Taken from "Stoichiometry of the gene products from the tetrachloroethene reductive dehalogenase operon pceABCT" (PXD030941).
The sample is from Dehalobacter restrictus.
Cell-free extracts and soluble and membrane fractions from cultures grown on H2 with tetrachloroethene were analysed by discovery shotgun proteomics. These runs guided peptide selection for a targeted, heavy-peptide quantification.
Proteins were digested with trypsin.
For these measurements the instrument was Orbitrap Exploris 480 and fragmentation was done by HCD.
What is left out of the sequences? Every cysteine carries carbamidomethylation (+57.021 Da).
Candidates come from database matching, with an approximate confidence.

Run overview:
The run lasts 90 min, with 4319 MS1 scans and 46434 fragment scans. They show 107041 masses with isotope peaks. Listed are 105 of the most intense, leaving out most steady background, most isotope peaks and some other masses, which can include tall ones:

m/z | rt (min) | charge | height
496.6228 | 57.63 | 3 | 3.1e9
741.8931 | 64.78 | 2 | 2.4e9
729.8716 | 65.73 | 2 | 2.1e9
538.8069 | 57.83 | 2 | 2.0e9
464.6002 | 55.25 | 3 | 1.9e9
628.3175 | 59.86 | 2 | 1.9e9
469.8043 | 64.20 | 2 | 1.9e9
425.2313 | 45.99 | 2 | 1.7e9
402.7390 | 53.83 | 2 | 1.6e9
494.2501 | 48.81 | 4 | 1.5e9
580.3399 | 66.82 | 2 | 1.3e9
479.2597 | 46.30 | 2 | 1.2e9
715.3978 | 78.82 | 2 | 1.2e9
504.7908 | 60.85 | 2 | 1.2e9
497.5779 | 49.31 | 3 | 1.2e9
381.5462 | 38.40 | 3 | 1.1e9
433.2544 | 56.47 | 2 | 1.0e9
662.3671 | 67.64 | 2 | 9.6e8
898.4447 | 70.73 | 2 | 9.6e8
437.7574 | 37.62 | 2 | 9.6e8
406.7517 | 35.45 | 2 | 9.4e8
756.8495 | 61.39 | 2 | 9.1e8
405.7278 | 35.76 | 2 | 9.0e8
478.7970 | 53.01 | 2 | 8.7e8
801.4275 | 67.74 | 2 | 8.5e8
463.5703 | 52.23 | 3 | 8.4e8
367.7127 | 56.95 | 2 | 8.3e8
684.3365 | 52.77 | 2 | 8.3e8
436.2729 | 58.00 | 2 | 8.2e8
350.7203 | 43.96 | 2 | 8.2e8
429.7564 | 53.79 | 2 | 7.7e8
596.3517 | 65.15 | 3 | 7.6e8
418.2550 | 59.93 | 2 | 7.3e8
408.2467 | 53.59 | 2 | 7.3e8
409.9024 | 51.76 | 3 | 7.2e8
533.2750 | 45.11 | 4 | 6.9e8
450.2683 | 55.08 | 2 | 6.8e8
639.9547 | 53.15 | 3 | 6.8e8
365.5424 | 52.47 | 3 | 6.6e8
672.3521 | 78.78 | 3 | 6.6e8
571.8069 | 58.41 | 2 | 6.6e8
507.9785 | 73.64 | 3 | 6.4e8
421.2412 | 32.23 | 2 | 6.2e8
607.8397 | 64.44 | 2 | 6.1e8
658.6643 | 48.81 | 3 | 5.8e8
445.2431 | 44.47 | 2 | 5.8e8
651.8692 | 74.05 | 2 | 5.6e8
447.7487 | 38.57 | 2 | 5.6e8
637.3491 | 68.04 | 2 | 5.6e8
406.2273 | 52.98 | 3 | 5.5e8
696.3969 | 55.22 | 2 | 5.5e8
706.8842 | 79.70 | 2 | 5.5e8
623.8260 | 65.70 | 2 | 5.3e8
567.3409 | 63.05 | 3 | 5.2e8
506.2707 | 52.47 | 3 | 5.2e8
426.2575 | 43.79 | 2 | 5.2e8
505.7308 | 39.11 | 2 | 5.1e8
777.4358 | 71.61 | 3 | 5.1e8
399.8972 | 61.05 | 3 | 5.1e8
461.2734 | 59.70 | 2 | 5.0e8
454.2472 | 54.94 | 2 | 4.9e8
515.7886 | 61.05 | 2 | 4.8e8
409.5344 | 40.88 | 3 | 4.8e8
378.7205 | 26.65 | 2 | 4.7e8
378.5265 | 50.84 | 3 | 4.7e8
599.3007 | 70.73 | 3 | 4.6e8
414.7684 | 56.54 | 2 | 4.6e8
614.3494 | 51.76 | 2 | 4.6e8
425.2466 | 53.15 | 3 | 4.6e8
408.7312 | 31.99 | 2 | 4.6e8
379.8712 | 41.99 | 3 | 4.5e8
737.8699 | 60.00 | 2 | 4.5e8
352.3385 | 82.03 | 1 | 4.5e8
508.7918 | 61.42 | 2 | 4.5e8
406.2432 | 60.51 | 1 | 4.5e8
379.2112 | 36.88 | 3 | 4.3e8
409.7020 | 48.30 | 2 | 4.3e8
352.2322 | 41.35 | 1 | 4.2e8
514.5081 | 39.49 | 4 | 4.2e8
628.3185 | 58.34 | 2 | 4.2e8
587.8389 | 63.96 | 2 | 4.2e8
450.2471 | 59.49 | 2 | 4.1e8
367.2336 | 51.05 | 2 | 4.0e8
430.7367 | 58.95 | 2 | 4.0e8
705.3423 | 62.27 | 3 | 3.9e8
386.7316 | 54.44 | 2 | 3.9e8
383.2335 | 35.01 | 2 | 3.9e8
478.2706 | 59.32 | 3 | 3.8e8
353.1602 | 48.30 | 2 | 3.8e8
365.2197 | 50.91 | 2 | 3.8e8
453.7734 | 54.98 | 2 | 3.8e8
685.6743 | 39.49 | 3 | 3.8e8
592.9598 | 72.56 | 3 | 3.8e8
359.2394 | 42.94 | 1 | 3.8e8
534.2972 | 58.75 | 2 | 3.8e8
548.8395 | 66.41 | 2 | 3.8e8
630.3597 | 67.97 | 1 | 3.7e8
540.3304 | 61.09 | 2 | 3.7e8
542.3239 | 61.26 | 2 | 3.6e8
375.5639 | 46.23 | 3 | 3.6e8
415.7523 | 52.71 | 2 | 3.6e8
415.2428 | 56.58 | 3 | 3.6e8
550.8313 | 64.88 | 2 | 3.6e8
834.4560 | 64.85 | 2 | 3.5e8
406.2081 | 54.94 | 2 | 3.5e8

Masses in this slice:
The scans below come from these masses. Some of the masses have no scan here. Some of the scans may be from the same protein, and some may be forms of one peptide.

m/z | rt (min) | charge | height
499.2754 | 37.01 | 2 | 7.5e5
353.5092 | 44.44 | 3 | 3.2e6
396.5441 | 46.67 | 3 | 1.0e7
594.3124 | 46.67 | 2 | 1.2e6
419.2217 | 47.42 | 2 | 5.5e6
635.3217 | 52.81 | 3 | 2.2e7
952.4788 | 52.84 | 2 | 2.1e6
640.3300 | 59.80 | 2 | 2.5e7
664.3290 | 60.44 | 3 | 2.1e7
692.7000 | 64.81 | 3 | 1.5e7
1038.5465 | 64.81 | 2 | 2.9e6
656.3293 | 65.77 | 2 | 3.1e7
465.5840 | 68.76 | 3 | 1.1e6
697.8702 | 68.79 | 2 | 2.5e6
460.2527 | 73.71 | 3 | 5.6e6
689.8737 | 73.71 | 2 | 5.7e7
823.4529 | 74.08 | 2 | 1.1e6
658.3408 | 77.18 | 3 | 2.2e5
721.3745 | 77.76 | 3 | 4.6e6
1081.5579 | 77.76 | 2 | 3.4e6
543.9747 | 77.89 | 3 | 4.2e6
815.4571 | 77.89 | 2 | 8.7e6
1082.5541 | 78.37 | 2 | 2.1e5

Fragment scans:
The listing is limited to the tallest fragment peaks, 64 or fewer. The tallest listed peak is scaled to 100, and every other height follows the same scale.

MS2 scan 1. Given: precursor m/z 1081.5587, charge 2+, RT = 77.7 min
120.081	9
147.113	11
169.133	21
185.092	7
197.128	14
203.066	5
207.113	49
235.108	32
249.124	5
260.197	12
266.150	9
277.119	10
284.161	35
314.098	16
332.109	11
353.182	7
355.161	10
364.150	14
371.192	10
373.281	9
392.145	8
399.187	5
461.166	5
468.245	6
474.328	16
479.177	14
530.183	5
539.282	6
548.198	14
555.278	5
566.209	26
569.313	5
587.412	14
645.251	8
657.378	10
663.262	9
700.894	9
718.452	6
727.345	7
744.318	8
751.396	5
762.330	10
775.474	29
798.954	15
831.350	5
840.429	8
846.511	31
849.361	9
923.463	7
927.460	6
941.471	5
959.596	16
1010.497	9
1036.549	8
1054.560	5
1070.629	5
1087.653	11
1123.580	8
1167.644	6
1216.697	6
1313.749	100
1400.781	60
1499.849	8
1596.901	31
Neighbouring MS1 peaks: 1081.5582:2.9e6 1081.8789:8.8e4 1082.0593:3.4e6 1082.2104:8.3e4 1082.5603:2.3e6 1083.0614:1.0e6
Match: SFEDSPVSPEQLAGMLTLIK
Match probability: 0.99
Source protein: Aspartyl/glutamyl-tRNA(Asn/Gln) amidotransferase subunit B (gatB, A0A857DJY0)
What each peak is: 120.081 -> imm. F, 147.113 -> y1, 169.133 -> int(PV-28), 185.092 -> int(SP), 197.128 -> int(PV), 203.066 -> int(DS), 207.113 -> a2, 235.108 -> b2, 249.124 -> int(FE-28), 260.197 -> y2, 266.150 -> int(SPV-18), 277.119 -> int(FE), 284.161 -> int(SPV), 314.098 -> int(EDS-18), 332.109 -> int(EDS), 353.182 -> int(EQL-18), 355.161 -> int(PEQ), 364.150 -> b3, 371.192 -> int(EQL), 373.281 -> y3, 392.145 -> int(FED), 399.187 -> int(DSPV), 461.166 -> b4-18, 468.245 -> int(PEQL), 474.328 -> y4, 479.177 -> b4, 539.282 -> int(PEQLA), 548.198 -> b5-18, 566.209 -> b5, 587.412 -> y5, 645.251 -> b6-18, 657.378 -> y12^2+, 663.262 -> b6, 700.894 -> y13^2+, 718.452 -> y6, 744.318 -> b7-18, 762.330 -> b7, 775.474 -> y7, 798.954 -> y15^2+, 831.350 -> b8-18, 846.511 -> y8, 849.361 -> b8, 959.596 -> y9, 1070.629 -> y10-17, 1087.653 -> y10, 1216.697 -> y11, 1313.749 -> y12, 1400.781 -> y13, 1499.849 -> y14, 1596.901 -> y15

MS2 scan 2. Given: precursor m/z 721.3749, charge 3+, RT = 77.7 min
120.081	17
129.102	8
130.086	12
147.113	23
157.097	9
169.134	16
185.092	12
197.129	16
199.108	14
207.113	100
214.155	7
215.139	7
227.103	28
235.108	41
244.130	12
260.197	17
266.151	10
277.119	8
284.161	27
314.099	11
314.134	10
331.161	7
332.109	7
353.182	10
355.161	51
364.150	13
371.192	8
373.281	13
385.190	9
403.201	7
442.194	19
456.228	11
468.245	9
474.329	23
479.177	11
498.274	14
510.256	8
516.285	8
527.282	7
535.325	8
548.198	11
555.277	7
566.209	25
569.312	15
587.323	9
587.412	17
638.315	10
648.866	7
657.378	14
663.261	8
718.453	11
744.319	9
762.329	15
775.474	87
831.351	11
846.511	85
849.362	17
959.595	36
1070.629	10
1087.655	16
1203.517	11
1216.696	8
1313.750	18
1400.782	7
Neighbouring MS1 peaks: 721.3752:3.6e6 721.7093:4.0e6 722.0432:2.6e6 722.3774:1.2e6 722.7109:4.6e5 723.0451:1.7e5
Same neutral mass as scan 1, in a different charge state and at about the same time. The peaks in common include that scan's y7, y8, y9, y10, y11, y12, y12^2+ and y13.
Match: SFEDSPVSPEQLAGMLTLIK
Match probability: 0.99
Source protein: Aspartyl/glutamyl-tRNA(Asn/Gln) amidotransferase subunit B (gatB, A0A857DJY0)
What each peak is: 120.081 -> imm. F, 129.102 -> y1-18, 130.086 -> y1-17, 147.113 -> y1, 157.097 -> int(SP-28), 169.134 -> int(PV-28), 185.092 -> int(SP), 197.129 -> int(PV), 199.108 -> int(PE-28), 207.113 -> a2, 215.139 -> int(LT), 227.103 -> int(PE), 235.108 -> b2, 260.197 -> y2, 266.151 -> int(SPV-18), 277.119 -> int(FE), 284.161 -> int(SPV), 314.099 -> int(EDS-18), 314.134 -> int(SPE), 332.109 -> int(EDS), 353.182 -> int(EQL-18), 355.161 -> int(PEQ), 364.150 -> b3, 371.192 -> int(EQL), 373.281 -> y3, 403.201 -> int(GMLT), 442.194 -> int(SPEQ), 468.245 -> int(PEQL), 474.329 -> y4, 479.177 -> b4, 510.256 -> int(PVSPE), 535.325 -> y10-18^2+, 548.198 -> b5-18, 566.209 -> b5, 587.412 -> y5, 638.315 -> int(PVSPEQ), 648.866 -> y12-17^2+, 657.378 -> y12^2+, 663.261 -> b6, 718.453 -> y6, 744.319 -> b7-18, 762.329 -> b7, 775.474 -> y7, 831.351 -> b8-18, 846.511 -> y8, 849.362 -> b8, 959.595 -> y9, 1070.629 -> y10-17, 1087.655 -> y10, 1203.517 -> b11, 1216.696 -> y11, 1313.750 -> y12, 1400.782 -> y13

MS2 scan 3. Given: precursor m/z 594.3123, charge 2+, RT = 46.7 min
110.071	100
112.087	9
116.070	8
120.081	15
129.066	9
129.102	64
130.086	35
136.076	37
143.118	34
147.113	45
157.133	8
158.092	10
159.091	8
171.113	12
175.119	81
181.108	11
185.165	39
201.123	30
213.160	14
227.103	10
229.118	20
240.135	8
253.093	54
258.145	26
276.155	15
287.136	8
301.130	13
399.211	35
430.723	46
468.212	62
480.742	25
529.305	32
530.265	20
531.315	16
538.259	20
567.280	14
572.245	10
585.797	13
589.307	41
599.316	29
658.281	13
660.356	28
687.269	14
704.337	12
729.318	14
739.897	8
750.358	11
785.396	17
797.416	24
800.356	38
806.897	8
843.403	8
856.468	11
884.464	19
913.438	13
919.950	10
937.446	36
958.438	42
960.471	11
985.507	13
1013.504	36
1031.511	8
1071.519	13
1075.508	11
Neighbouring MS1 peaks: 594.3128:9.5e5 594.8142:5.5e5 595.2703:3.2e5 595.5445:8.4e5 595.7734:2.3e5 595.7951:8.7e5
Match: VIDRDWVER
Match probability: 0.99
Source protein: Aspartyl/glutamyl-tRNA(Asn/Gln) amidotransferase subunit B (gatB, A0A857DJY0)
What each peak is: 112.087 -> imm. R-17, 158.092 -> y1-17, 159.091 -> imm. W, 175.119 -> y1, 185.165 -> a2, 213.160 -> b2, 287.136 -> y2-17, 430.723 -> y6^2+, 585.797 -> precursor-17^2+, 589.307 -> y4, 599.316 -> b5, 704.337 -> y5, 785.396 -> b6, 856.468 -> a7, 884.464 -> b7, 958.438 -> y7-17, 985.507 -> a8, 1013.504 -> b8, 1071.519 -> y8-17

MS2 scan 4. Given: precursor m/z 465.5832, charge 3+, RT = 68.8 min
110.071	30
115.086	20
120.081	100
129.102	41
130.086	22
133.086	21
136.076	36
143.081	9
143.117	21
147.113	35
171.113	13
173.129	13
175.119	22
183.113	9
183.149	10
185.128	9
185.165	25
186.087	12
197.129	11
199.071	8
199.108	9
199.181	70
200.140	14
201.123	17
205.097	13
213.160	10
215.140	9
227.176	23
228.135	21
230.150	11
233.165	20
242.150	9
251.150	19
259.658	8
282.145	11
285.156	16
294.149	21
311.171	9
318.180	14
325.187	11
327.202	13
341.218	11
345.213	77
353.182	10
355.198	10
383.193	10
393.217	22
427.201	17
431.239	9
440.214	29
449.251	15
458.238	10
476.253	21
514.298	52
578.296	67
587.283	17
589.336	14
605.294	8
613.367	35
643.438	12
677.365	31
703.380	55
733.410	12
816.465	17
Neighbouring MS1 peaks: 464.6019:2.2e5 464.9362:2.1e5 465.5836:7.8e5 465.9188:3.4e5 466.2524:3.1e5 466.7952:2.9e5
Match: ESALGFLVGQVM[Oxidation]K
Match probability: 0.99
Source protein: Aspartyl/glutamyl-tRNA(Asn/Gln) amidotransferase subunit B (gatB, A0A857DJY0)
What each peak is: 120.081 -> imm. F, 129.102 -> y1-18, 130.086 -> y1-17, 147.113 -> y1, 199.071 -> b2-18, 230.150 -> y2-64, 242.150 -> int(ALG), 285.156 -> int(VGQ), 294.149 -> y2, 318.180 -> int(LGF), 383.193 -> b4-18, 393.217 -> y3, 440.214 -> b5-18, 514.298 -> y5-64, 578.296 -> y5, 587.283 -> b6-18, 605.294 -> b6, 613.367 -> y6-64, 677.365 -> y6

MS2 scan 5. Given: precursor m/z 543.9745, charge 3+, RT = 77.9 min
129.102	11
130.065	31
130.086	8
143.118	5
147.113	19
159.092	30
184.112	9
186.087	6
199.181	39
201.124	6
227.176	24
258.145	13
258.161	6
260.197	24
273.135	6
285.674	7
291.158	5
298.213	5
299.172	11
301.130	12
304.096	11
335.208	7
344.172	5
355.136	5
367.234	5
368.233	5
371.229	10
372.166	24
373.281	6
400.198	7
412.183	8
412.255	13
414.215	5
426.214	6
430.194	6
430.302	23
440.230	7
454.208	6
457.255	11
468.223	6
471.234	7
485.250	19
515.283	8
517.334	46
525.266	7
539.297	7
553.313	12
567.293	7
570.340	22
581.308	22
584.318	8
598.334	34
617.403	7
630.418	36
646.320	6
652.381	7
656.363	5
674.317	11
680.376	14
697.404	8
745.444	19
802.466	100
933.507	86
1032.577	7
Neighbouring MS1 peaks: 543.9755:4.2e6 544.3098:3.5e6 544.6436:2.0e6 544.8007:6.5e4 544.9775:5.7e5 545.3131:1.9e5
Match: LLANWVMGDLSGLLK
Match probability: 0.99
Source protein: Aspartyl/glutamyl-tRNA(Asn/Gln) amidotransferase subunit B (gatB, A0A857DJY0)
What each peak is: 129.102 -> y1-18, 130.086 -> y1-17, 147.113 -> y1, 159.092 -> imm. W, 186.087 -> int(AN), 199.181 -> a2, 201.124 -> int(LS), 227.176 -> b2, 258.145 -> int(LSG), 260.197 -> y2, 273.135 -> int(NW-28), 298.213 -> b3, 299.172 -> int(LAN), 301.130 -> int(NW), 304.096 -> int(MGD), 371.229 -> int(LSGL), 372.166 -> int(ANW), 373.281 -> y3, 400.198 -> int(NWV), 412.255 -> b4, 430.302 -> y4, 471.234 -> int(ANWV), 485.250 -> int(LANW), 517.334 -> y5, 570.340 -> a5, 581.308 -> b5-17, 598.334 -> b5, 630.418 -> y6, 680.376 -> b6-17, 697.404 -> b6, 745.444 -> y7, 802.466 -> y8, 933.507 -> y9, 1032.577 -> y10

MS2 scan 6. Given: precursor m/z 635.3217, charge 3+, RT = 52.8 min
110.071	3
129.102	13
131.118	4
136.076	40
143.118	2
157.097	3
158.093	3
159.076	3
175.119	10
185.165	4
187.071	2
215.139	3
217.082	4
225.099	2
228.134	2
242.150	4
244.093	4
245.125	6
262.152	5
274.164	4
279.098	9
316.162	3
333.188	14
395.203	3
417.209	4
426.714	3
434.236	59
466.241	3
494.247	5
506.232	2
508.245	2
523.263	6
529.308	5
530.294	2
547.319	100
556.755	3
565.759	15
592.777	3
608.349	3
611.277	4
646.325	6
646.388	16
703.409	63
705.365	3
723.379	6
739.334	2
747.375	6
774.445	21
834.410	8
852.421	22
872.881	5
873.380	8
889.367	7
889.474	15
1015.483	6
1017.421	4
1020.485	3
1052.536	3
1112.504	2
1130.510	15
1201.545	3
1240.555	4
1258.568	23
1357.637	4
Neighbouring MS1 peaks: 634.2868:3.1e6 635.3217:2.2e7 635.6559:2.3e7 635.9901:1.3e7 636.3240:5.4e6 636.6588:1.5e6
Match: LQSHGLSEYDAGVITASR
Match probability: 0.99
Source protein: Aspartyl/glutamyl-tRNA(Asn/Gln) amidotransferase subunit B (gatB, A0A857DJY0)
What each peak is: 110.071 -> imm. H, 129.102 -> int(GV-28), 136.076 -> imm. Y, 157.097 -> int(GV), 158.093 -> y1-17, 159.076 -> int(AS), 175.119 -> y1, 187.071 -> int(DA), 215.139 -> int(IT), 217.082 -> int(SE), 225.099 -> int(SH), 228.134 -> int(AGV), 242.150 -> b2, 244.093 -> int(DAG), 245.125 -> y2-17, 262.152 -> y2, 274.164 -> y5^2+, 279.098 -> int(YD), 316.162 -> y3-17, 333.188 -> y3, 395.203 -> int(SHGL), 417.209 -> y4-17, 426.714 -> b8^2+, 434.236 -> y4, 466.241 -> b4, 506.232 -> b5-17, 508.245 -> b9^2+, 523.263 -> b5, 529.308 -> y5-18, 530.294 -> y5-17, 547.319 -> y5, 556.755 -> b10-18^2+, 565.759 -> b10^2+, 646.388 -> y6, 703.409 -> y7, 705.365 -> b7-18, 723.379 -> b7, 774.445 -> y8, 834.410 -> b8-18, 852.421 -> b8, 889.474 -> y9, 1015.483 -> b9, 1052.536 -> y10, 1112.504 -> b10-18, 1130.510 -> b10, 1201.545 -> b11, 1240.555 -> b12-18, 1258.568 -> b12, 1357.637 -> b13

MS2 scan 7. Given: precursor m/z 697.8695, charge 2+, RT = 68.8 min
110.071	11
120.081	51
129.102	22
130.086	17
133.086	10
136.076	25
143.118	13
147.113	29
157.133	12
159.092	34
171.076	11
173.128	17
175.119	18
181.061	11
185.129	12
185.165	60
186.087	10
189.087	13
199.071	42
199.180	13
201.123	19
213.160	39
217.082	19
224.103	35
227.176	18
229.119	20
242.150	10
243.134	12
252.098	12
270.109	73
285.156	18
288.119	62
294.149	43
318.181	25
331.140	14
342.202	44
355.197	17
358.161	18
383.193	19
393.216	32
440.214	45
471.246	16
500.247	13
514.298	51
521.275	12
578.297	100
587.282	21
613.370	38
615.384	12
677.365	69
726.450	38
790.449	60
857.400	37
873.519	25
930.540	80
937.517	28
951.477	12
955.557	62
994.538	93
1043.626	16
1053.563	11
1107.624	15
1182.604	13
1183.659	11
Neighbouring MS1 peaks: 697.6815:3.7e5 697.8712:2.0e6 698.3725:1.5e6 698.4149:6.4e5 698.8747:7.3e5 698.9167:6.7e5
The same neutral mass as scan 4, in a different charge state and at about the same time. The peaks in common include that scan's y1, y2, y3, y5 and y6.
Match: ESALGFLVGQVM[Oxidation]K
Match probability: 0.99
Source protein: Aspartyl/glutamyl-tRNA(Asn/Gln) amidotransferase subunit B (gatB, A0A857DJY0)
What each peak is: 120.081 -> imm. F, 129.102 -> y1-18, 130.086 -> y1-17, 147.113 -> y1, 157.133 -> int(AL-28), 185.129 -> int(AL), 185.165 -> int(LV-28), 186.087 -> int(GQ), 189.087 -> a2, 199.071 -> b2-18, 213.160 -> int(LV), 217.082 -> b2, 242.150 -> int(ALG), 270.109 -> b3-18, 285.156 -> int(VGQ), 288.119 -> b3, 294.149 -> y2, 318.181 -> int(LGF), 383.193 -> b4-18, 393.216 -> y3, 440.214 -> b5-18, 514.298 -> y5-64, 521.275 -> y4, 578.297 -> y5, 587.282 -> b6-18, 613.370 -> y6-64, 677.365 -> y6, 726.450 -> y7-64, 790.449 -> y7, 873.519 -> y8-64, 930.540 -> y9-64, 937.517 -> y8, 994.538 -> y9, 1043.626 -> y10-64, 1107.624 -> y10

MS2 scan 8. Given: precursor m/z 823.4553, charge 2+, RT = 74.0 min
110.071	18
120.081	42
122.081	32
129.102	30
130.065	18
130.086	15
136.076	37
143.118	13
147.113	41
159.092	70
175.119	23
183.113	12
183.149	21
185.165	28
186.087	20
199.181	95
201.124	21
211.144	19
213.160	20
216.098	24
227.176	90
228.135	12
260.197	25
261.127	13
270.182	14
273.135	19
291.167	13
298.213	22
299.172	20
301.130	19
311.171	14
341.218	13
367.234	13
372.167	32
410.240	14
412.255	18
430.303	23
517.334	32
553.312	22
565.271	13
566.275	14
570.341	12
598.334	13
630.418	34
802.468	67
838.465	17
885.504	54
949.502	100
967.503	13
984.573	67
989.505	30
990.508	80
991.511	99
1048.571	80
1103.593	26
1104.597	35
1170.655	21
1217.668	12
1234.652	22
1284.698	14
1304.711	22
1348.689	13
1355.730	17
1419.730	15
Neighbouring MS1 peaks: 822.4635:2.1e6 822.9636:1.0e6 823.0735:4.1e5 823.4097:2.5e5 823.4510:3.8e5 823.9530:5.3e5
Compared with scan 5, this peptide measures about 15.99 Da heavier. Recurring here: scan 5's b4, b5, y1, y2, y4, y5, y6 and y8. Moved by the same mass: that scan's y9 to 949.502, y10 to 1048.571.
Match: LLANWVM[Oxidation]GDLSGLLK
Match probability: 0.99
Source protein: Aspartyl/glutamyl-tRNA(Asn/Gln) amidotransferase subunit B (gatB, A0A857DJY0)
What each peak is: 129.102 -> y1-18, 130.086 -> y1-17, 147.113 -> y1, 159.092 -> imm. W, 183.113 -> int(LS-18), 186.087 -> int(AN), 199.181 -> a2, 201.124 -> int(LS), 227.176 -> b2, 260.197 -> y2, 273.135 -> int(NW-28), 298.213 -> b3, 299.172 -> int(LAN), 301.130 -> int(NW), 372.167 -> int(ANW), 412.255 -> b4, 430.303 -> y4, 517.334 -> y5, 570.341 -> a5, 598.334 -> b5, 630.418 -> y6, 802.468 -> y8, 885.504 -> y9-64, 949.502 -> y9, 984.573 -> y10-64, 1048.571 -> y10, 1170.655 -> y11-64, 1234.652 -> y11, 1284.698 -> y12-64, 1348.689 -> y12, 1355.730 -> y13-64, 1419.730 -> y13

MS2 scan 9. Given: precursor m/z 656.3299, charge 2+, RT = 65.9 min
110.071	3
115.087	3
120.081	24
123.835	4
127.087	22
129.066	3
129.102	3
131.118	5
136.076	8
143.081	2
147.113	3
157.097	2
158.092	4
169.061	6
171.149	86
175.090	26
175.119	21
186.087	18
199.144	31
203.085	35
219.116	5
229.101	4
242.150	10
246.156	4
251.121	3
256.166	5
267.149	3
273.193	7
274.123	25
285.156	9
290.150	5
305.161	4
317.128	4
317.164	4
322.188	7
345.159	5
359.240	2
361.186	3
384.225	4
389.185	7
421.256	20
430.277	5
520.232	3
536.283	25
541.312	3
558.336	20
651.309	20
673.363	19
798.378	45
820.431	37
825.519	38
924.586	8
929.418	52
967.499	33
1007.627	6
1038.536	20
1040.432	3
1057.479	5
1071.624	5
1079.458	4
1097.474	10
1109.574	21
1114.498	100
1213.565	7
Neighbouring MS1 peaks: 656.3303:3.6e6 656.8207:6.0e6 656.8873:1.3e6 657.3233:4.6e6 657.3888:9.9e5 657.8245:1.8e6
Match: AMAAFFDQALAR
Match probability: 0.99
Source protein: Aspartyl/glutamyl-tRNA(Asn/Gln) amidotransferase subunit B (gatB, A0A857DJY0)
What each peak is: 120.081 -> imm. F, 158.092 -> y1-17, 175.090 -> a2, 175.119 -> y1, 203.085 -> b2, 246.156 -> y2, 256.166 -> int(ALA), 274.123 -> b3, 290.150 -> int(AAF), 317.164 -> a4, 345.159 -> b4, 359.240 -> y3, 384.225 -> int(QALA), 430.277 -> y4, 541.312 -> y5-17, 558.336 -> y5, 673.363 -> y6, 820.431 -> y7, 967.499 -> y8, 1038.536 -> y9, 1109.574 -> y10

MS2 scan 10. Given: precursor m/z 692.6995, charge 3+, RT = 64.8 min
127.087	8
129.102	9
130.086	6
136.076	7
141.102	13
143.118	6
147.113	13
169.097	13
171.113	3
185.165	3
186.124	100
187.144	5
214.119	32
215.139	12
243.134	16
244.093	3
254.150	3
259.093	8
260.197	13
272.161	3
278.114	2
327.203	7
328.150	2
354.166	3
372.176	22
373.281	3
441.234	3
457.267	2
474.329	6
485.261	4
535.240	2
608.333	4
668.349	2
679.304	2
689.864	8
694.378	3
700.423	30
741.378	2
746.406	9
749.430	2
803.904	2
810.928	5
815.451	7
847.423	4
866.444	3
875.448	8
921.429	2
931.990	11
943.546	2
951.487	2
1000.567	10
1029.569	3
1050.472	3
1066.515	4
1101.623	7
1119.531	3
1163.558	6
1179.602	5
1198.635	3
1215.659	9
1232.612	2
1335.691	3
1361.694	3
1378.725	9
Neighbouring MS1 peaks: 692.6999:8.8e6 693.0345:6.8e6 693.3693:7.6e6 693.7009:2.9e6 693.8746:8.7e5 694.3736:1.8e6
Match: NVLEEIYNTGKDPETIIK
Match probability: 0.99
Source protein: Aspartyl/glutamyl-tRNA(Asn/Gln) amidotransferase subunit B (gatB, A0A857DJY0)
What each peak is: 129.102 -> y1-18, 130.086 -> y1-17, 136.076 -> imm. Y, 147.113 -> y1, 186.124 -> a2, 187.144 -> y3^2+, 214.119 -> b2, 215.139 -> int(TI), 243.134 -> int(LE), 259.093 -> int(EE), 260.197 -> y2, 278.114 -> int(YN), 327.203 -> b3, 328.150 -> int(PET), 354.166 -> int(LEE-18), 372.176 -> int(LEE), 373.281 -> y3, 441.234 -> int(PETI), 457.267 -> int(ETII), 474.329 -> y4, 485.261 -> int(LEEI), 535.240 -> int(EEIY), 608.333 -> y11^2+, 689.864 -> y12^2+, 700.423 -> y6, 746.406 -> y13^2+, 810.928 -> y14^2+, 815.451 -> y7, 866.444 -> y15-18^2+, 875.448 -> y15^2+, 931.990 -> y16^2+, 943.546 -> y8, 1000.567 -> y9, 1101.623 -> y10, 1198.635 -> y11-17, 1215.659 -> y11, 1361.694 -> y12-17, 1378.725 -> y12

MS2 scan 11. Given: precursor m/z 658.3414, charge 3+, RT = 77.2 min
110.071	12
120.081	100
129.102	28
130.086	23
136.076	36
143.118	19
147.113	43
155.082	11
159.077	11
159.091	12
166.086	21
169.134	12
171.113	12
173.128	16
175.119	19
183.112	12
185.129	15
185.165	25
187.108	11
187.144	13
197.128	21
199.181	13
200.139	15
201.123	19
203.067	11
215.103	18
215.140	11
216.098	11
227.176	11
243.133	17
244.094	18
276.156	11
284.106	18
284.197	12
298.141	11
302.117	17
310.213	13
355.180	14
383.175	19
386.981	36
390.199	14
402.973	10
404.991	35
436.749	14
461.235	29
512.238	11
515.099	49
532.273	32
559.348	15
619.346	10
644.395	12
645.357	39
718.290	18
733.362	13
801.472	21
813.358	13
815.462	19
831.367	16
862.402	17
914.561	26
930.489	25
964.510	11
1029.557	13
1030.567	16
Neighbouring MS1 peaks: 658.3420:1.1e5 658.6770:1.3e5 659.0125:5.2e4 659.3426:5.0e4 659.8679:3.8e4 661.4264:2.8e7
Match: SDESELGIIVDGILAANEK
Match probability: 0.99
Source protein: Aspartyl/glutamyl-tRNA(Asn/Gln) amidotransferase subunit B (gatB, A0A857DJY0)
What each peak is: 129.102 -> y1-18, 130.086 -> y1-17, 147.113 -> y1, 203.067 -> b2, 276.156 -> y2, 284.197 -> int(LGI), 390.199 -> y3, 461.235 -> y4, 532.273 -> y5, 645.357 -> y6, 718.290 -> b7, 813.358 -> b8-18, 815.462 -> y8, 831.367 -> b8, 930.489 -> y9, 1029.557 -> y10, 1030.567 -> y10 M+1

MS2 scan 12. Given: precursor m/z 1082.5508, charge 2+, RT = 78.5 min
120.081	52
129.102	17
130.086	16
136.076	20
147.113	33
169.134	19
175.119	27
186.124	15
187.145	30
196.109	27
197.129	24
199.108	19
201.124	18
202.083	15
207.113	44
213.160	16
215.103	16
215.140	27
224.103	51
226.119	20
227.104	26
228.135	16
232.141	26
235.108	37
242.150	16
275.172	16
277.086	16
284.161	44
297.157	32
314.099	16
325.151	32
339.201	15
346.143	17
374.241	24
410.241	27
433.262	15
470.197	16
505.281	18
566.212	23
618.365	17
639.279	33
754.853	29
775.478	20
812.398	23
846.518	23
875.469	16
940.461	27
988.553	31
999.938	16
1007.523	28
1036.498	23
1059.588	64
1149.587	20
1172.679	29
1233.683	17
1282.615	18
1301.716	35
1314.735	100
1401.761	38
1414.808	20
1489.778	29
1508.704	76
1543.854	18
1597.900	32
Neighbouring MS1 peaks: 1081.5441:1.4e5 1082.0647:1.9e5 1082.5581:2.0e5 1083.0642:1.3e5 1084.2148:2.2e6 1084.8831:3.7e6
Match: SFEDSPVSPEQ[Deamidated]LAGMLTLIK at M+1
Match probability: 0.50
Lower-ranked matches: anything else (prob. 0.50)
Source protein: Aspartyl/glutamyl-tRNA(Asn/Gln) amidotransferase subunit B (gatB, A0A857DJY0), if the peptide is right
What each peak is: 120.081 -> imm. F, 129.102 -> y1-18, 130.086 -> y1-17, 147.113 -> y1, 207.113 -> a2, 235.108 -> b2, 242.150 -> int(LAG), 284.161 -> int(SPV), 346.143 -> b3-18, 566.212 -> b5, 775.478 -> y7, 846.518 -> y8, 1314.735 -> y12, 1401.761 -> y13, 1597.900 -> y15

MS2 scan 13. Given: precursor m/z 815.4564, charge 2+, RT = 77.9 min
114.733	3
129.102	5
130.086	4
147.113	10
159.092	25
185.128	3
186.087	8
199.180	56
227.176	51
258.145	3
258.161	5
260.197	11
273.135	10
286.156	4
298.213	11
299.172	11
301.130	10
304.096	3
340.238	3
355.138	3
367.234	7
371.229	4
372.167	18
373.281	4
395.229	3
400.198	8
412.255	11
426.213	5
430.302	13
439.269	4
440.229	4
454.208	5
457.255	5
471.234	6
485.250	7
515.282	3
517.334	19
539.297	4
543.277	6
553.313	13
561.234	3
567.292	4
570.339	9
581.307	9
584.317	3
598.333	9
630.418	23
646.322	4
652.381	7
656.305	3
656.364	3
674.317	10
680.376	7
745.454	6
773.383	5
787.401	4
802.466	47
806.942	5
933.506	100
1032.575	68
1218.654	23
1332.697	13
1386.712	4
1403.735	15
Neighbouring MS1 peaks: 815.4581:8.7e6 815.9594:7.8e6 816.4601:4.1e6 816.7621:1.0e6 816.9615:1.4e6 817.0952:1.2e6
The same neutral mass as scan 5, in a different charge state and at about the same time. Shared peaks include scan 5's y2, y3, y4, y5, y6, y8, y9 and y10.
Match: LLANWVMGDLSGLLK
Match probability: 0.99
Source protein: Aspartyl/glutamyl-tRNA(Asn/Gln) amidotransferase subunit B (gatB, A0A857DJY0)
What each peak is: 129.102 -> y1-18, 130.086 -> y1-17, 147.113 -> y1, 159.092 -> imm. W, 185.128 -> int(LA), 186.087 -> int(AN), 199.180 -> a2, 227.176 -> b2, 258.145 -> int(LSG), 258.161 -> int(WV-28), 260.197 -> y2, 273.135 -> int(NW-28), 286.156 -> int(WV), 298.213 -> b3, 299.172 -> int(LAN), 301.130 -> int(NW), 304.096 -> int(MGD), 371.229 -> int(LSGL), 372.167 -> int(ANW), 373.281 -> y3, 395.229 -> b4-17, 400.198 -> int(NWV), 412.255 -> b4, 430.302 -> y4, 471.234 -> int(ANWV), 485.250 -> int(LANW), 517.334 -> y5, 570.339 -> a5, 581.307 -> b5-17, 598.333 -> b5, 630.418 -> y6, 680.376 -> b6-17, 802.466 -> y8, 806.942 -> precursor-17^2+, 933.506 -> y9, 1032.575 -> y10, 1218.654 -> y11, 1332.697 -> y12, 1386.712 -> y13-17, 1403.735 -> y13

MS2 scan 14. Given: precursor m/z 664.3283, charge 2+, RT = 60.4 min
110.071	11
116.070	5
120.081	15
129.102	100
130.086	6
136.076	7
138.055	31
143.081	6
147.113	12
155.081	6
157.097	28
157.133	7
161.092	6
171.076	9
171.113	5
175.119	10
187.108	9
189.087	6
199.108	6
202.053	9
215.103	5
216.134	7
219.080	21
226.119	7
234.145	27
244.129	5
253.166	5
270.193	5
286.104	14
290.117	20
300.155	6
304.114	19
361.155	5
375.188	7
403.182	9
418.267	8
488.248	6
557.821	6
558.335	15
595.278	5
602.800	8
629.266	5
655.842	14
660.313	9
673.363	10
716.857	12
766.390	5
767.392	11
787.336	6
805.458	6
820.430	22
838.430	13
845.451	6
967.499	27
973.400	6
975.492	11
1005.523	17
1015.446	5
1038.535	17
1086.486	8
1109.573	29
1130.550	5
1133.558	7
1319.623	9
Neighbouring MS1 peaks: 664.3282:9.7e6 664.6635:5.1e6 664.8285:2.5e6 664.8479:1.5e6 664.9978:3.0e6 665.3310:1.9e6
Compared with scan 9, the neutral mass is about 16.00 Da heavier. Recurring here: scan 9's y1, y5, y6, y7, y8, y9 and y10. Shifted by that mass: scan 9's b2 to 219.080, b3 to 290.117, b4 to 361.155.
Match: AM[Oxidation]AAFFDQALAR
Match probability: 0.99
Source protein: Aspartyl/glutamyl-tRNA(Asn/Gln) amidotransferase subunit B (gatB, A0A857DJY0)
What each peak is: 120.081 -> imm. F, 155.081 -> b2-64, 175.119 -> y1, 219.080 -> b2, 226.119 -> b3-64, 290.117 -> b3, 361.155 -> b4, 558.335 -> y5, 673.363 -> y6, 820.430 -> y7, 967.499 -> y8, 1038.535 -> y9, 1109.573 -> y10

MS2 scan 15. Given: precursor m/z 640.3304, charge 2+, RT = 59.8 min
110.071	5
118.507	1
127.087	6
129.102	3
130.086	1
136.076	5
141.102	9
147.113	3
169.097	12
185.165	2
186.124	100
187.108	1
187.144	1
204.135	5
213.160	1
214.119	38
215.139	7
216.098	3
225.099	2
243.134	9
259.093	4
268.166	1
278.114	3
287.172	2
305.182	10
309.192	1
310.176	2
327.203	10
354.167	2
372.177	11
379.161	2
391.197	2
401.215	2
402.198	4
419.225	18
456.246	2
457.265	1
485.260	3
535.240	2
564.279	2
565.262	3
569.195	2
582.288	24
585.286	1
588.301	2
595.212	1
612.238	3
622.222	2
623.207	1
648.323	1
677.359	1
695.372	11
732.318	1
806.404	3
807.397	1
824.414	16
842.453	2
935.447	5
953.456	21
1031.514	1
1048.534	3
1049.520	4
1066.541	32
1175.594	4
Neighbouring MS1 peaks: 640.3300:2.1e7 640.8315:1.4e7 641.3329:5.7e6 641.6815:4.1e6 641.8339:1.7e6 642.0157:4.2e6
Relative to scan 10, this peptide measures about 796.43 Da lighter. The peaks in common include that scan's b2, b3 and y1. Moved by the same mass: that scan's y9 to 204.135 (y2 here), y11 to 419.225 (y4 here), y12 to 582.288 (y5 here).
Match: NVLEEIYNTGK
Match probability: 0.99
Source protein: Aspartyl/glutamyl-tRNA(Asn/Gln) amidotransferase subunit B (gatB, A0A857DJY0)
What each peak is: 129.102 -> y1-18, 130.086 -> y1-17, 136.076 -> imm. Y, 147.113 -> y1, 185.165 -> int(VL-28), 186.124 -> a2, 187.108 -> y2-17, 204.135 -> y2, 213.160 -> int(VL), 214.119 -> b2, 215.139 -> int(LE-28), 216.098 -> int(NT), 243.134 -> int(LE), 259.093 -> int(EE), 278.114 -> int(YN), 287.172 -> y3-18, 305.182 -> y3, 309.192 -> b3-18, 310.176 -> b3-17, 327.203 -> b3, 354.167 -> int(LEE-18), 372.177 -> int(LEE), 379.161 -> int(YNT), 391.197 -> int(IYN), 401.215 -> y4-18, 402.198 -> y4-17, 419.225 -> y4, 456.246 -> b4, 485.260 -> int(LEEI), 535.240 -> int(EEIY), 564.279 -> y5-18, 565.262 -> y5-17, 582.288 -> y5, 585.286 -> b5, 677.359 -> y6-18, 695.372 -> y6, 806.404 -> y7-18, 824.414 -> y7, 935.447 -> y8-18, 953.456 -> y8, 1048.534 -> y9-18, 1049.520 -> y9-17, 1066.541 -> y9

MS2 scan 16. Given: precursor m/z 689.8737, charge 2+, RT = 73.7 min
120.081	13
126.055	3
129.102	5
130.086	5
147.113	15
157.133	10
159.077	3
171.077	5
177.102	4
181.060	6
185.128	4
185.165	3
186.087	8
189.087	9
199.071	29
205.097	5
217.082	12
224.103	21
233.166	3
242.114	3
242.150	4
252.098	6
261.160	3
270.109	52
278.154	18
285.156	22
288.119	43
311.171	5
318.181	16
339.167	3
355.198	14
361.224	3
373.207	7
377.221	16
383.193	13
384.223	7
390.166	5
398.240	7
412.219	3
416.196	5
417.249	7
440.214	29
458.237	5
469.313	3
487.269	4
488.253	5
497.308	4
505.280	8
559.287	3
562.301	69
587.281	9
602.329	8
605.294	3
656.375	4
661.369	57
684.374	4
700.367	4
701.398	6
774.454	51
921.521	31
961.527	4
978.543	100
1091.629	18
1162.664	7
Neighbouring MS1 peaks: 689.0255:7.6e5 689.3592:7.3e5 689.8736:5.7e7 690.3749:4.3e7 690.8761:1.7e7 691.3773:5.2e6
Compared with scan 7, the neutral mass is about 15.99 Da lighter. Recurring here: that scan's b2, b3 and y1. Moved by the same mass: that scan's y2 to 278.154, y3 to 377.221, y4 to 505.280, y5 to 562.301, y6 to 661.369.
Match: ESALGFLVGQVMK
Match probability: 0.99
Source protein: Aspartyl/glutamyl-tRNA(Asn/Gln) amidotransferase subunit B (gatB, A0A857DJY0)
What each peak is: 120.081 -> imm. F, 129.102 -> y1-18, 130.086 -> y1-17, 147.113 -> y1, 157.133 -> int(AL-28), 159.077 -> int(SA), 177.102 -> int(GF-28), 185.128 -> int(AL), 186.087 -> int(GQ), 189.087 -> a2, 199.071 -> b2-18, 205.097 -> int(GF), 217.082 -> b2, 233.166 -> int(FL-28), 242.150 -> int(ALG), 261.160 -> int(FL), 270.109 -> b3-18, 278.154 -> y2, 285.156 -> int(VGQ), 288.119 -> b3, 318.181 -> int(LGF), 377.221 -> y3, 383.193 -> b4-18, 384.223 -> int(VGQV), 398.240 -> int(LVGQ), 416.196 -> int(GQVM), 417.249 -> int(GFLV), 440.214 -> b5-18, 487.269 -> y4-18, 488.253 -> y4-17, 505.280 -> y4, 562.301 -> y5, 587.281 -> b6-18, 605.294 -> b6, 661.369 -> y6, 700.367 -> b7-18, 774.454 -> y7, 921.521 -> y8, 978.543 -> y9, 1091.629 -> y10, 1162.664 -> y11

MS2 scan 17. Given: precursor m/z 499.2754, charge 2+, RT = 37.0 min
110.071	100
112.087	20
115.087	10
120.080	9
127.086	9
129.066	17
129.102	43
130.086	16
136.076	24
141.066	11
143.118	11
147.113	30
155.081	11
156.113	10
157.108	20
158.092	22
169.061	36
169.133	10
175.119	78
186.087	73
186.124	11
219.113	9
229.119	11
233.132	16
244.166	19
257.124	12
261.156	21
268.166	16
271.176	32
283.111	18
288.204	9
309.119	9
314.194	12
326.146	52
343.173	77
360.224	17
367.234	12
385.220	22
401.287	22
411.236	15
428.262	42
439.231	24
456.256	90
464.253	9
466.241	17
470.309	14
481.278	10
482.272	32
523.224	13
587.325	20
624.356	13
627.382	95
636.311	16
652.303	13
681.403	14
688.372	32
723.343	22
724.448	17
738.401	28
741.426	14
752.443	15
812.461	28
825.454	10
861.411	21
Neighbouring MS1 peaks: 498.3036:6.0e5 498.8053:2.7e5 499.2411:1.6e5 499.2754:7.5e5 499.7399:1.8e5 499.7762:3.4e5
Match: GQANPGLVNK
Match probability: 0.99
Source protein: Aspartyl/glutamyl-tRNA(Asn/Gln) amidotransferase subunit B (gatB, A0A857DJY0)
What each peak is: 129.102 -> y1-18, 130.086 -> y1-17, 147.113 -> y1, 158.092 -> a2, 169.061 -> b2-17, 186.087 -> b2, 257.124 -> b3, 261.156 -> y2, 268.166 -> int(PGL), 314.194 -> y6^2+, 360.224 -> y3, 367.234 -> int(PGLV), 481.278 -> int(PGLVN), 627.382 -> y6, 741.426 -> y7, 812.461 -> y8
Looks chimeric with: HEQGAIHAADGYAR [z=3] - 175.119 -> y1, 466.241 -> y4, 523.224 -> b5, 636.311 -> b6, 652.303 -> y6, 723.343 -> y7

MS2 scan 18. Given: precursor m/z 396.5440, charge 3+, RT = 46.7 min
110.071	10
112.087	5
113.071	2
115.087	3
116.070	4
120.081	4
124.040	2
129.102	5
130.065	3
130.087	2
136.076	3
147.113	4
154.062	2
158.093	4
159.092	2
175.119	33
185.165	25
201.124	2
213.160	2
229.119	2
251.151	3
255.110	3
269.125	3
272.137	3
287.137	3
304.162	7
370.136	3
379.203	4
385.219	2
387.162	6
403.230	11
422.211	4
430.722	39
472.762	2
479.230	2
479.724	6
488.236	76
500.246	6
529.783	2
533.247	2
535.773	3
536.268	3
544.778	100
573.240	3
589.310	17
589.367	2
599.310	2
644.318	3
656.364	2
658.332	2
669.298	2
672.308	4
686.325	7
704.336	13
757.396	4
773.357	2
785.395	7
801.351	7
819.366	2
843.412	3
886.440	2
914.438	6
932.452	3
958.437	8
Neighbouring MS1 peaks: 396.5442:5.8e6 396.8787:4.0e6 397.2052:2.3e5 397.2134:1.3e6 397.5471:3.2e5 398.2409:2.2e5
Same neutral mass as scan 3, in a different charge state and at about the same time. Recurring here: scan 3's b2, b5, b6, y1, y4, y5 and y6^2+.
Match: VIDRDWVER
Match probability: 0.99
Source protein: Aspartyl/glutamyl-tRNA(Asn/Gln) amidotransferase subunit B (gatB, A0A857DJY0)
What each peak is: 112.087 -> imm. R-17, 158.093 -> y1-17, 159.092 -> imm. W, 175.119 -> y1, 185.165 -> a2, 201.124 -> int(ID-28), 213.160 -> b2, 229.119 -> int(ID), 272.137 -> int(DR), 287.137 -> y2-17, 304.162 -> y2, 385.219 -> y3-18, 387.162 -> int(DRD), 403.230 -> y3, 422.211 -> y6-17^2+, 430.722 -> y6^2+, 479.230 -> y7-18^2+, 479.724 -> y7-17^2+, 488.236 -> y7^2+, 500.246 -> int(IDRD), 535.773 -> y8-18^2+, 536.268 -> y8-17^2+, 544.778 -> y8^2+, 573.240 -> int(DRDW), 589.310 -> y4, 599.310 -> b5, 686.325 -> y5-18, 704.336 -> y5, 757.396 -> a6, 785.395 -> b6, 843.412 -> y6-17, 958.437 -> y7-17

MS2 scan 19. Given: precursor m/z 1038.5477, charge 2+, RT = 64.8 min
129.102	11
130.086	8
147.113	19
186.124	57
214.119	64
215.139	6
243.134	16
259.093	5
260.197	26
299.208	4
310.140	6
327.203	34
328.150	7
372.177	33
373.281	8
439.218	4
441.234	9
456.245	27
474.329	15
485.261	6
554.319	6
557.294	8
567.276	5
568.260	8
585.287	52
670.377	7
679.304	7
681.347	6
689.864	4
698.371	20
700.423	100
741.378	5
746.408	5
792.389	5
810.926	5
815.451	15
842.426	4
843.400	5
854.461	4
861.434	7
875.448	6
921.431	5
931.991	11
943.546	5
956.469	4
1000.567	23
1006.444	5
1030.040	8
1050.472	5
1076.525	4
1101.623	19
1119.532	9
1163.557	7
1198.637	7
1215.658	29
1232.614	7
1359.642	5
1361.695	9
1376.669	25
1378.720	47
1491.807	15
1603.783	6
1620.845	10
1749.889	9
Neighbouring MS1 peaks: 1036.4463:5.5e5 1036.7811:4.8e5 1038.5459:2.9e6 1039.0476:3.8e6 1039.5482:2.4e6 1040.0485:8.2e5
Same neutral mass as scan 10, in a different charge state and at about the same time. Shared peaks include scan 10's y10, y11, y12, y12^2+, y13^2+, y14^2+, y15^2+ and y16^2+.
Match: NVLEEIYNTGKDPETIIK
Match probability: 0.99
Source protein: Aspartyl/glutamyl-tRNA(Asn/Gln) amidotransferase subunit B (gatB, A0A857DJY0)
What each peak is: 129.102 -> y1-18, 130.086 -> y1-17, 147.113 -> y1, 186.124 -> a2, 214.119 -> b2, 215.139 -> int(TI), 243.134 -> int(LE), 259.093 -> int(EE), 260.197 -> y2, 299.208 -> a3, 310.140 -> int(PET-18), 327.203 -> b3, 328.150 -> int(PET), 372.177 -> int(LEE), 373.281 -> y3, 439.218 -> b4-17, 441.234 -> int(PETI), 456.245 -> b4, 474.329 -> y4, 485.261 -> int(LEEI), 554.319 -> int(PETII), 557.294 -> a5, 567.276 -> b5-18, 568.260 -> b5-17, 585.287 -> b5, 670.377 -> a6, 681.347 -> b6-17, 689.864 -> y12^2+, 698.371 -> b6, 700.423 -> y6, 746.408 -> y13^2+, 810.926 -> y14^2+, 815.451 -> y7, 843.400 -> b15-18^2+, 861.434 -> b7, 875.448 -> y15^2+, 931.991 -> y16^2+, 943.546 -> y8, 1000.567 -> y9, 1030.040 -> precursor-17^2+, 1076.525 -> b9, 1101.623 -> y10, 1198.637 -> y11-17, 1215.658 -> y11, 1359.642 -> b12-17, 1361.695 -> y12-17, 1376.669 -> b12, 1378.720 -> y12, 1491.807 -> y13, 1620.845 -> y14, 1749.889 -> y15

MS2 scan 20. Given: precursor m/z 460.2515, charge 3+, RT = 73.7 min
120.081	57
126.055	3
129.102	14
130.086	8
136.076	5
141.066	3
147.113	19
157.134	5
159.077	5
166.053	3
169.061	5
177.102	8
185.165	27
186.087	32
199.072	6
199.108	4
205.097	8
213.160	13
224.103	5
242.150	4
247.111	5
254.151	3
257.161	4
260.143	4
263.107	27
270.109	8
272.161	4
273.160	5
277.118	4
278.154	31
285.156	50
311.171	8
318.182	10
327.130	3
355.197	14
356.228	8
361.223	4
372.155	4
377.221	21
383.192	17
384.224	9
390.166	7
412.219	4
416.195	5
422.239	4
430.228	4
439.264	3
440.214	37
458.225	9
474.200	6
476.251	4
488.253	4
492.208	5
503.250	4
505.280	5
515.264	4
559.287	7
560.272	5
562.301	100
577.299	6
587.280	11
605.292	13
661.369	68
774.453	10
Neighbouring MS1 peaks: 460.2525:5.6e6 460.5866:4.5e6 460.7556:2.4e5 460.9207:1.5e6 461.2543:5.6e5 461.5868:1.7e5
Same neutral mass as scan 16, in a different charge state and at about the same time. The peaks in common include scan 16's b6, y1, y2, y3, y4, y5, y6 and y7.
Match: ESALGFLVGQVMK
Match probability: 0.99
Source protein: Aspartyl/glutamyl-tRNA(Asn/Gln) amidotransferase subunit B (gatB, A0A857DJY0)
What each peak is: 120.081 -> imm. F, 129.102 -> y1-18, 130.086 -> y1-17, 141.066 -> int(SA-18), 147.113 -> y1, 159.077 -> int(SA), 177.102 -> int(GF-28), 185.165 -> int(LV-28), 186.087 -> int(GQ), 199.072 -> b2-18, 205.097 -> int(GF), 213.160 -> int(LV), 242.150 -> int(ALG), 254.151 -> int(SAL-18), 260.143 -> y2-18, 270.109 -> b3-18, 272.161 -> int(SAL), 278.154 -> y2, 285.156 -> int(VGQ), 318.182 -> int(LGF), 377.221 -> y3, 383.192 -> b4-18, 384.224 -> int(VGQV), 416.195 -> int(GQVM), 430.228 -> a5, 440.214 -> b5-18, 458.225 -> b5, 488.253 -> y4-17, 505.280 -> y4, 562.301 -> y5, 577.299 -> a6, 587.280 -> b6-18, 605.292 -> b6, 661.369 -> y6, 774.453 -> y7

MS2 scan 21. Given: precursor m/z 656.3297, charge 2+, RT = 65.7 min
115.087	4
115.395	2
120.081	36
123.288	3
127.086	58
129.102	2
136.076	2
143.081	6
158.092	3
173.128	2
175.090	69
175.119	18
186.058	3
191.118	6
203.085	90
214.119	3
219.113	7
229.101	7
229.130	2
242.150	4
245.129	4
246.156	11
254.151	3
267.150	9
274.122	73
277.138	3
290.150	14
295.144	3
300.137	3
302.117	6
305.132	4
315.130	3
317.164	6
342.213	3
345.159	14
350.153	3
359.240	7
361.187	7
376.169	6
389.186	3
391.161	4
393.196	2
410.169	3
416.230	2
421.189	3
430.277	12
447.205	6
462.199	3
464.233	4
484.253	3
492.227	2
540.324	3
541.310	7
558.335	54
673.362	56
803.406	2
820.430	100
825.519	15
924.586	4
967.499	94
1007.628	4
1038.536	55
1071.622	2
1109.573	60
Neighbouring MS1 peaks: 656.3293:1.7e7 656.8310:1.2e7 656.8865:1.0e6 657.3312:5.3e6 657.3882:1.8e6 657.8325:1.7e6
The same precursor as scan 9 and at about the same time. The peaks in common include scan 9's y3, y4, y5, y6, y7, y8, y9 and y10.
Match: AMAAFFDQALAR
Match probability: 0.99
Source protein: Aspartyl/glutamyl-tRNA(Asn/Gln) amidotransferase subunit B (gatB, A0A857DJY0)
What each peak is: 115.087 -> int(AA-28), 120.081 -> imm. F, 143.081 -> int(AA), 158.092 -> y1-17, 175.090 -> a2, 175.119 -> y1, 191.118 -> int(AF-28), 203.085 -> b2, 219.113 -> int(AF), 229.130 -> y2-17, 246.156 -> y2, 267.150 -> int(FF-28), 274.122 -> b3, 290.150 -> int(AAF), 295.144 -> int(FF), 315.130 -> int(DQA), 317.164 -> a4, 342.213 -> y3-17, 345.159 -> b4, 359.240 -> y3, 391.161 -> int(FDQ), 410.169 -> int(FFD), 421.189 -> int(MAAF), 430.277 -> y4, 462.199 -> int(FDQA), 464.233 -> a5, 484.253 -> y8^2+, 492.227 -> b5, 541.310 -> y5-17, 558.335 -> y5, 673.362 -> y6, 803.406 -> y7-17, 820.430 -> y7, 967.499 -> y8, 1038.536 -> y9, 1109.573 -> y10

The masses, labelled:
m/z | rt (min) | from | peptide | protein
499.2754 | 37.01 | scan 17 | GQANPGLVNK | gatB
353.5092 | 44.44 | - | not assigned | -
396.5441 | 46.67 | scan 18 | VIDRDWVER | gatB
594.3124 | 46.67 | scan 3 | VIDRDWVER | gatB
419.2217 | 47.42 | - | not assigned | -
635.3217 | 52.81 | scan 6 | LQSHGLSEYDAGVITASR | gatB
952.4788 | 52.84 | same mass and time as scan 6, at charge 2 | LQSHGLSEYDAGVITASR | gatB
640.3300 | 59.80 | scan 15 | NVLEEIYNTGK | gatB
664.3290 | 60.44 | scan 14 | AM[Oxidation]AAFFDQALAR | gatB
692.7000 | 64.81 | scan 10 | NVLEEIYNTGKDPETIIK | gatB
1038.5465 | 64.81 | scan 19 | NVLEEIYNTGKDPETIIK | gatB
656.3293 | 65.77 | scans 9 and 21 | AMAAFFDQALAR | gatB
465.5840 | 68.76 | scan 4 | ESALGFLVGQVM[Oxidation]K | gatB
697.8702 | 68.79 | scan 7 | ESALGFLVGQVM[Oxidation]K | gatB
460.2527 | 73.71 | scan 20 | ESALGFLVGQVMK | gatB
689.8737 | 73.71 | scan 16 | ESALGFLVGQVMK | gatB
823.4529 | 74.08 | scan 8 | LLANWVM[Oxidation]GDLSGLLK | gatB
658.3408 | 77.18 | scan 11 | SDESELGIIVDGILAANEK | gatB
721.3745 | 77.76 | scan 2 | SFEDSPVSPEQLAGMLTLIK | gatB
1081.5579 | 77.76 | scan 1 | SFEDSPVSPEQLAGMLTLIK | gatB
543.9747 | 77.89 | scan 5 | LLANWVMGDLSGLLK | gatB
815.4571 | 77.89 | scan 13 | LLANWVMGDLSGLLK | gatB
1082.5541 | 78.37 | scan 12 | SFEDSPVSPEQ[Deamidated]LAGMLTLIK at M+1 (uncertain) | gatB, if the peptide is right

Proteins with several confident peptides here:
- Scans 1, 2, 3, 4, 5, 6, 7, 8, 9, 10, 11, 13, 14, 15, 16, 17, 18, 19, 20 and 21: 10 peptides of Aspartyl/glutamyl-tRNA(Asn/Gln) amidotransferase subunit B (gatB, A0A857DJY0). These scans cover residues 289-297, 313-342, 348-362, 367-386, 397-414, 422-440, 450-462 and 466-475 of its 483 residues. Scan 12 may belong here too.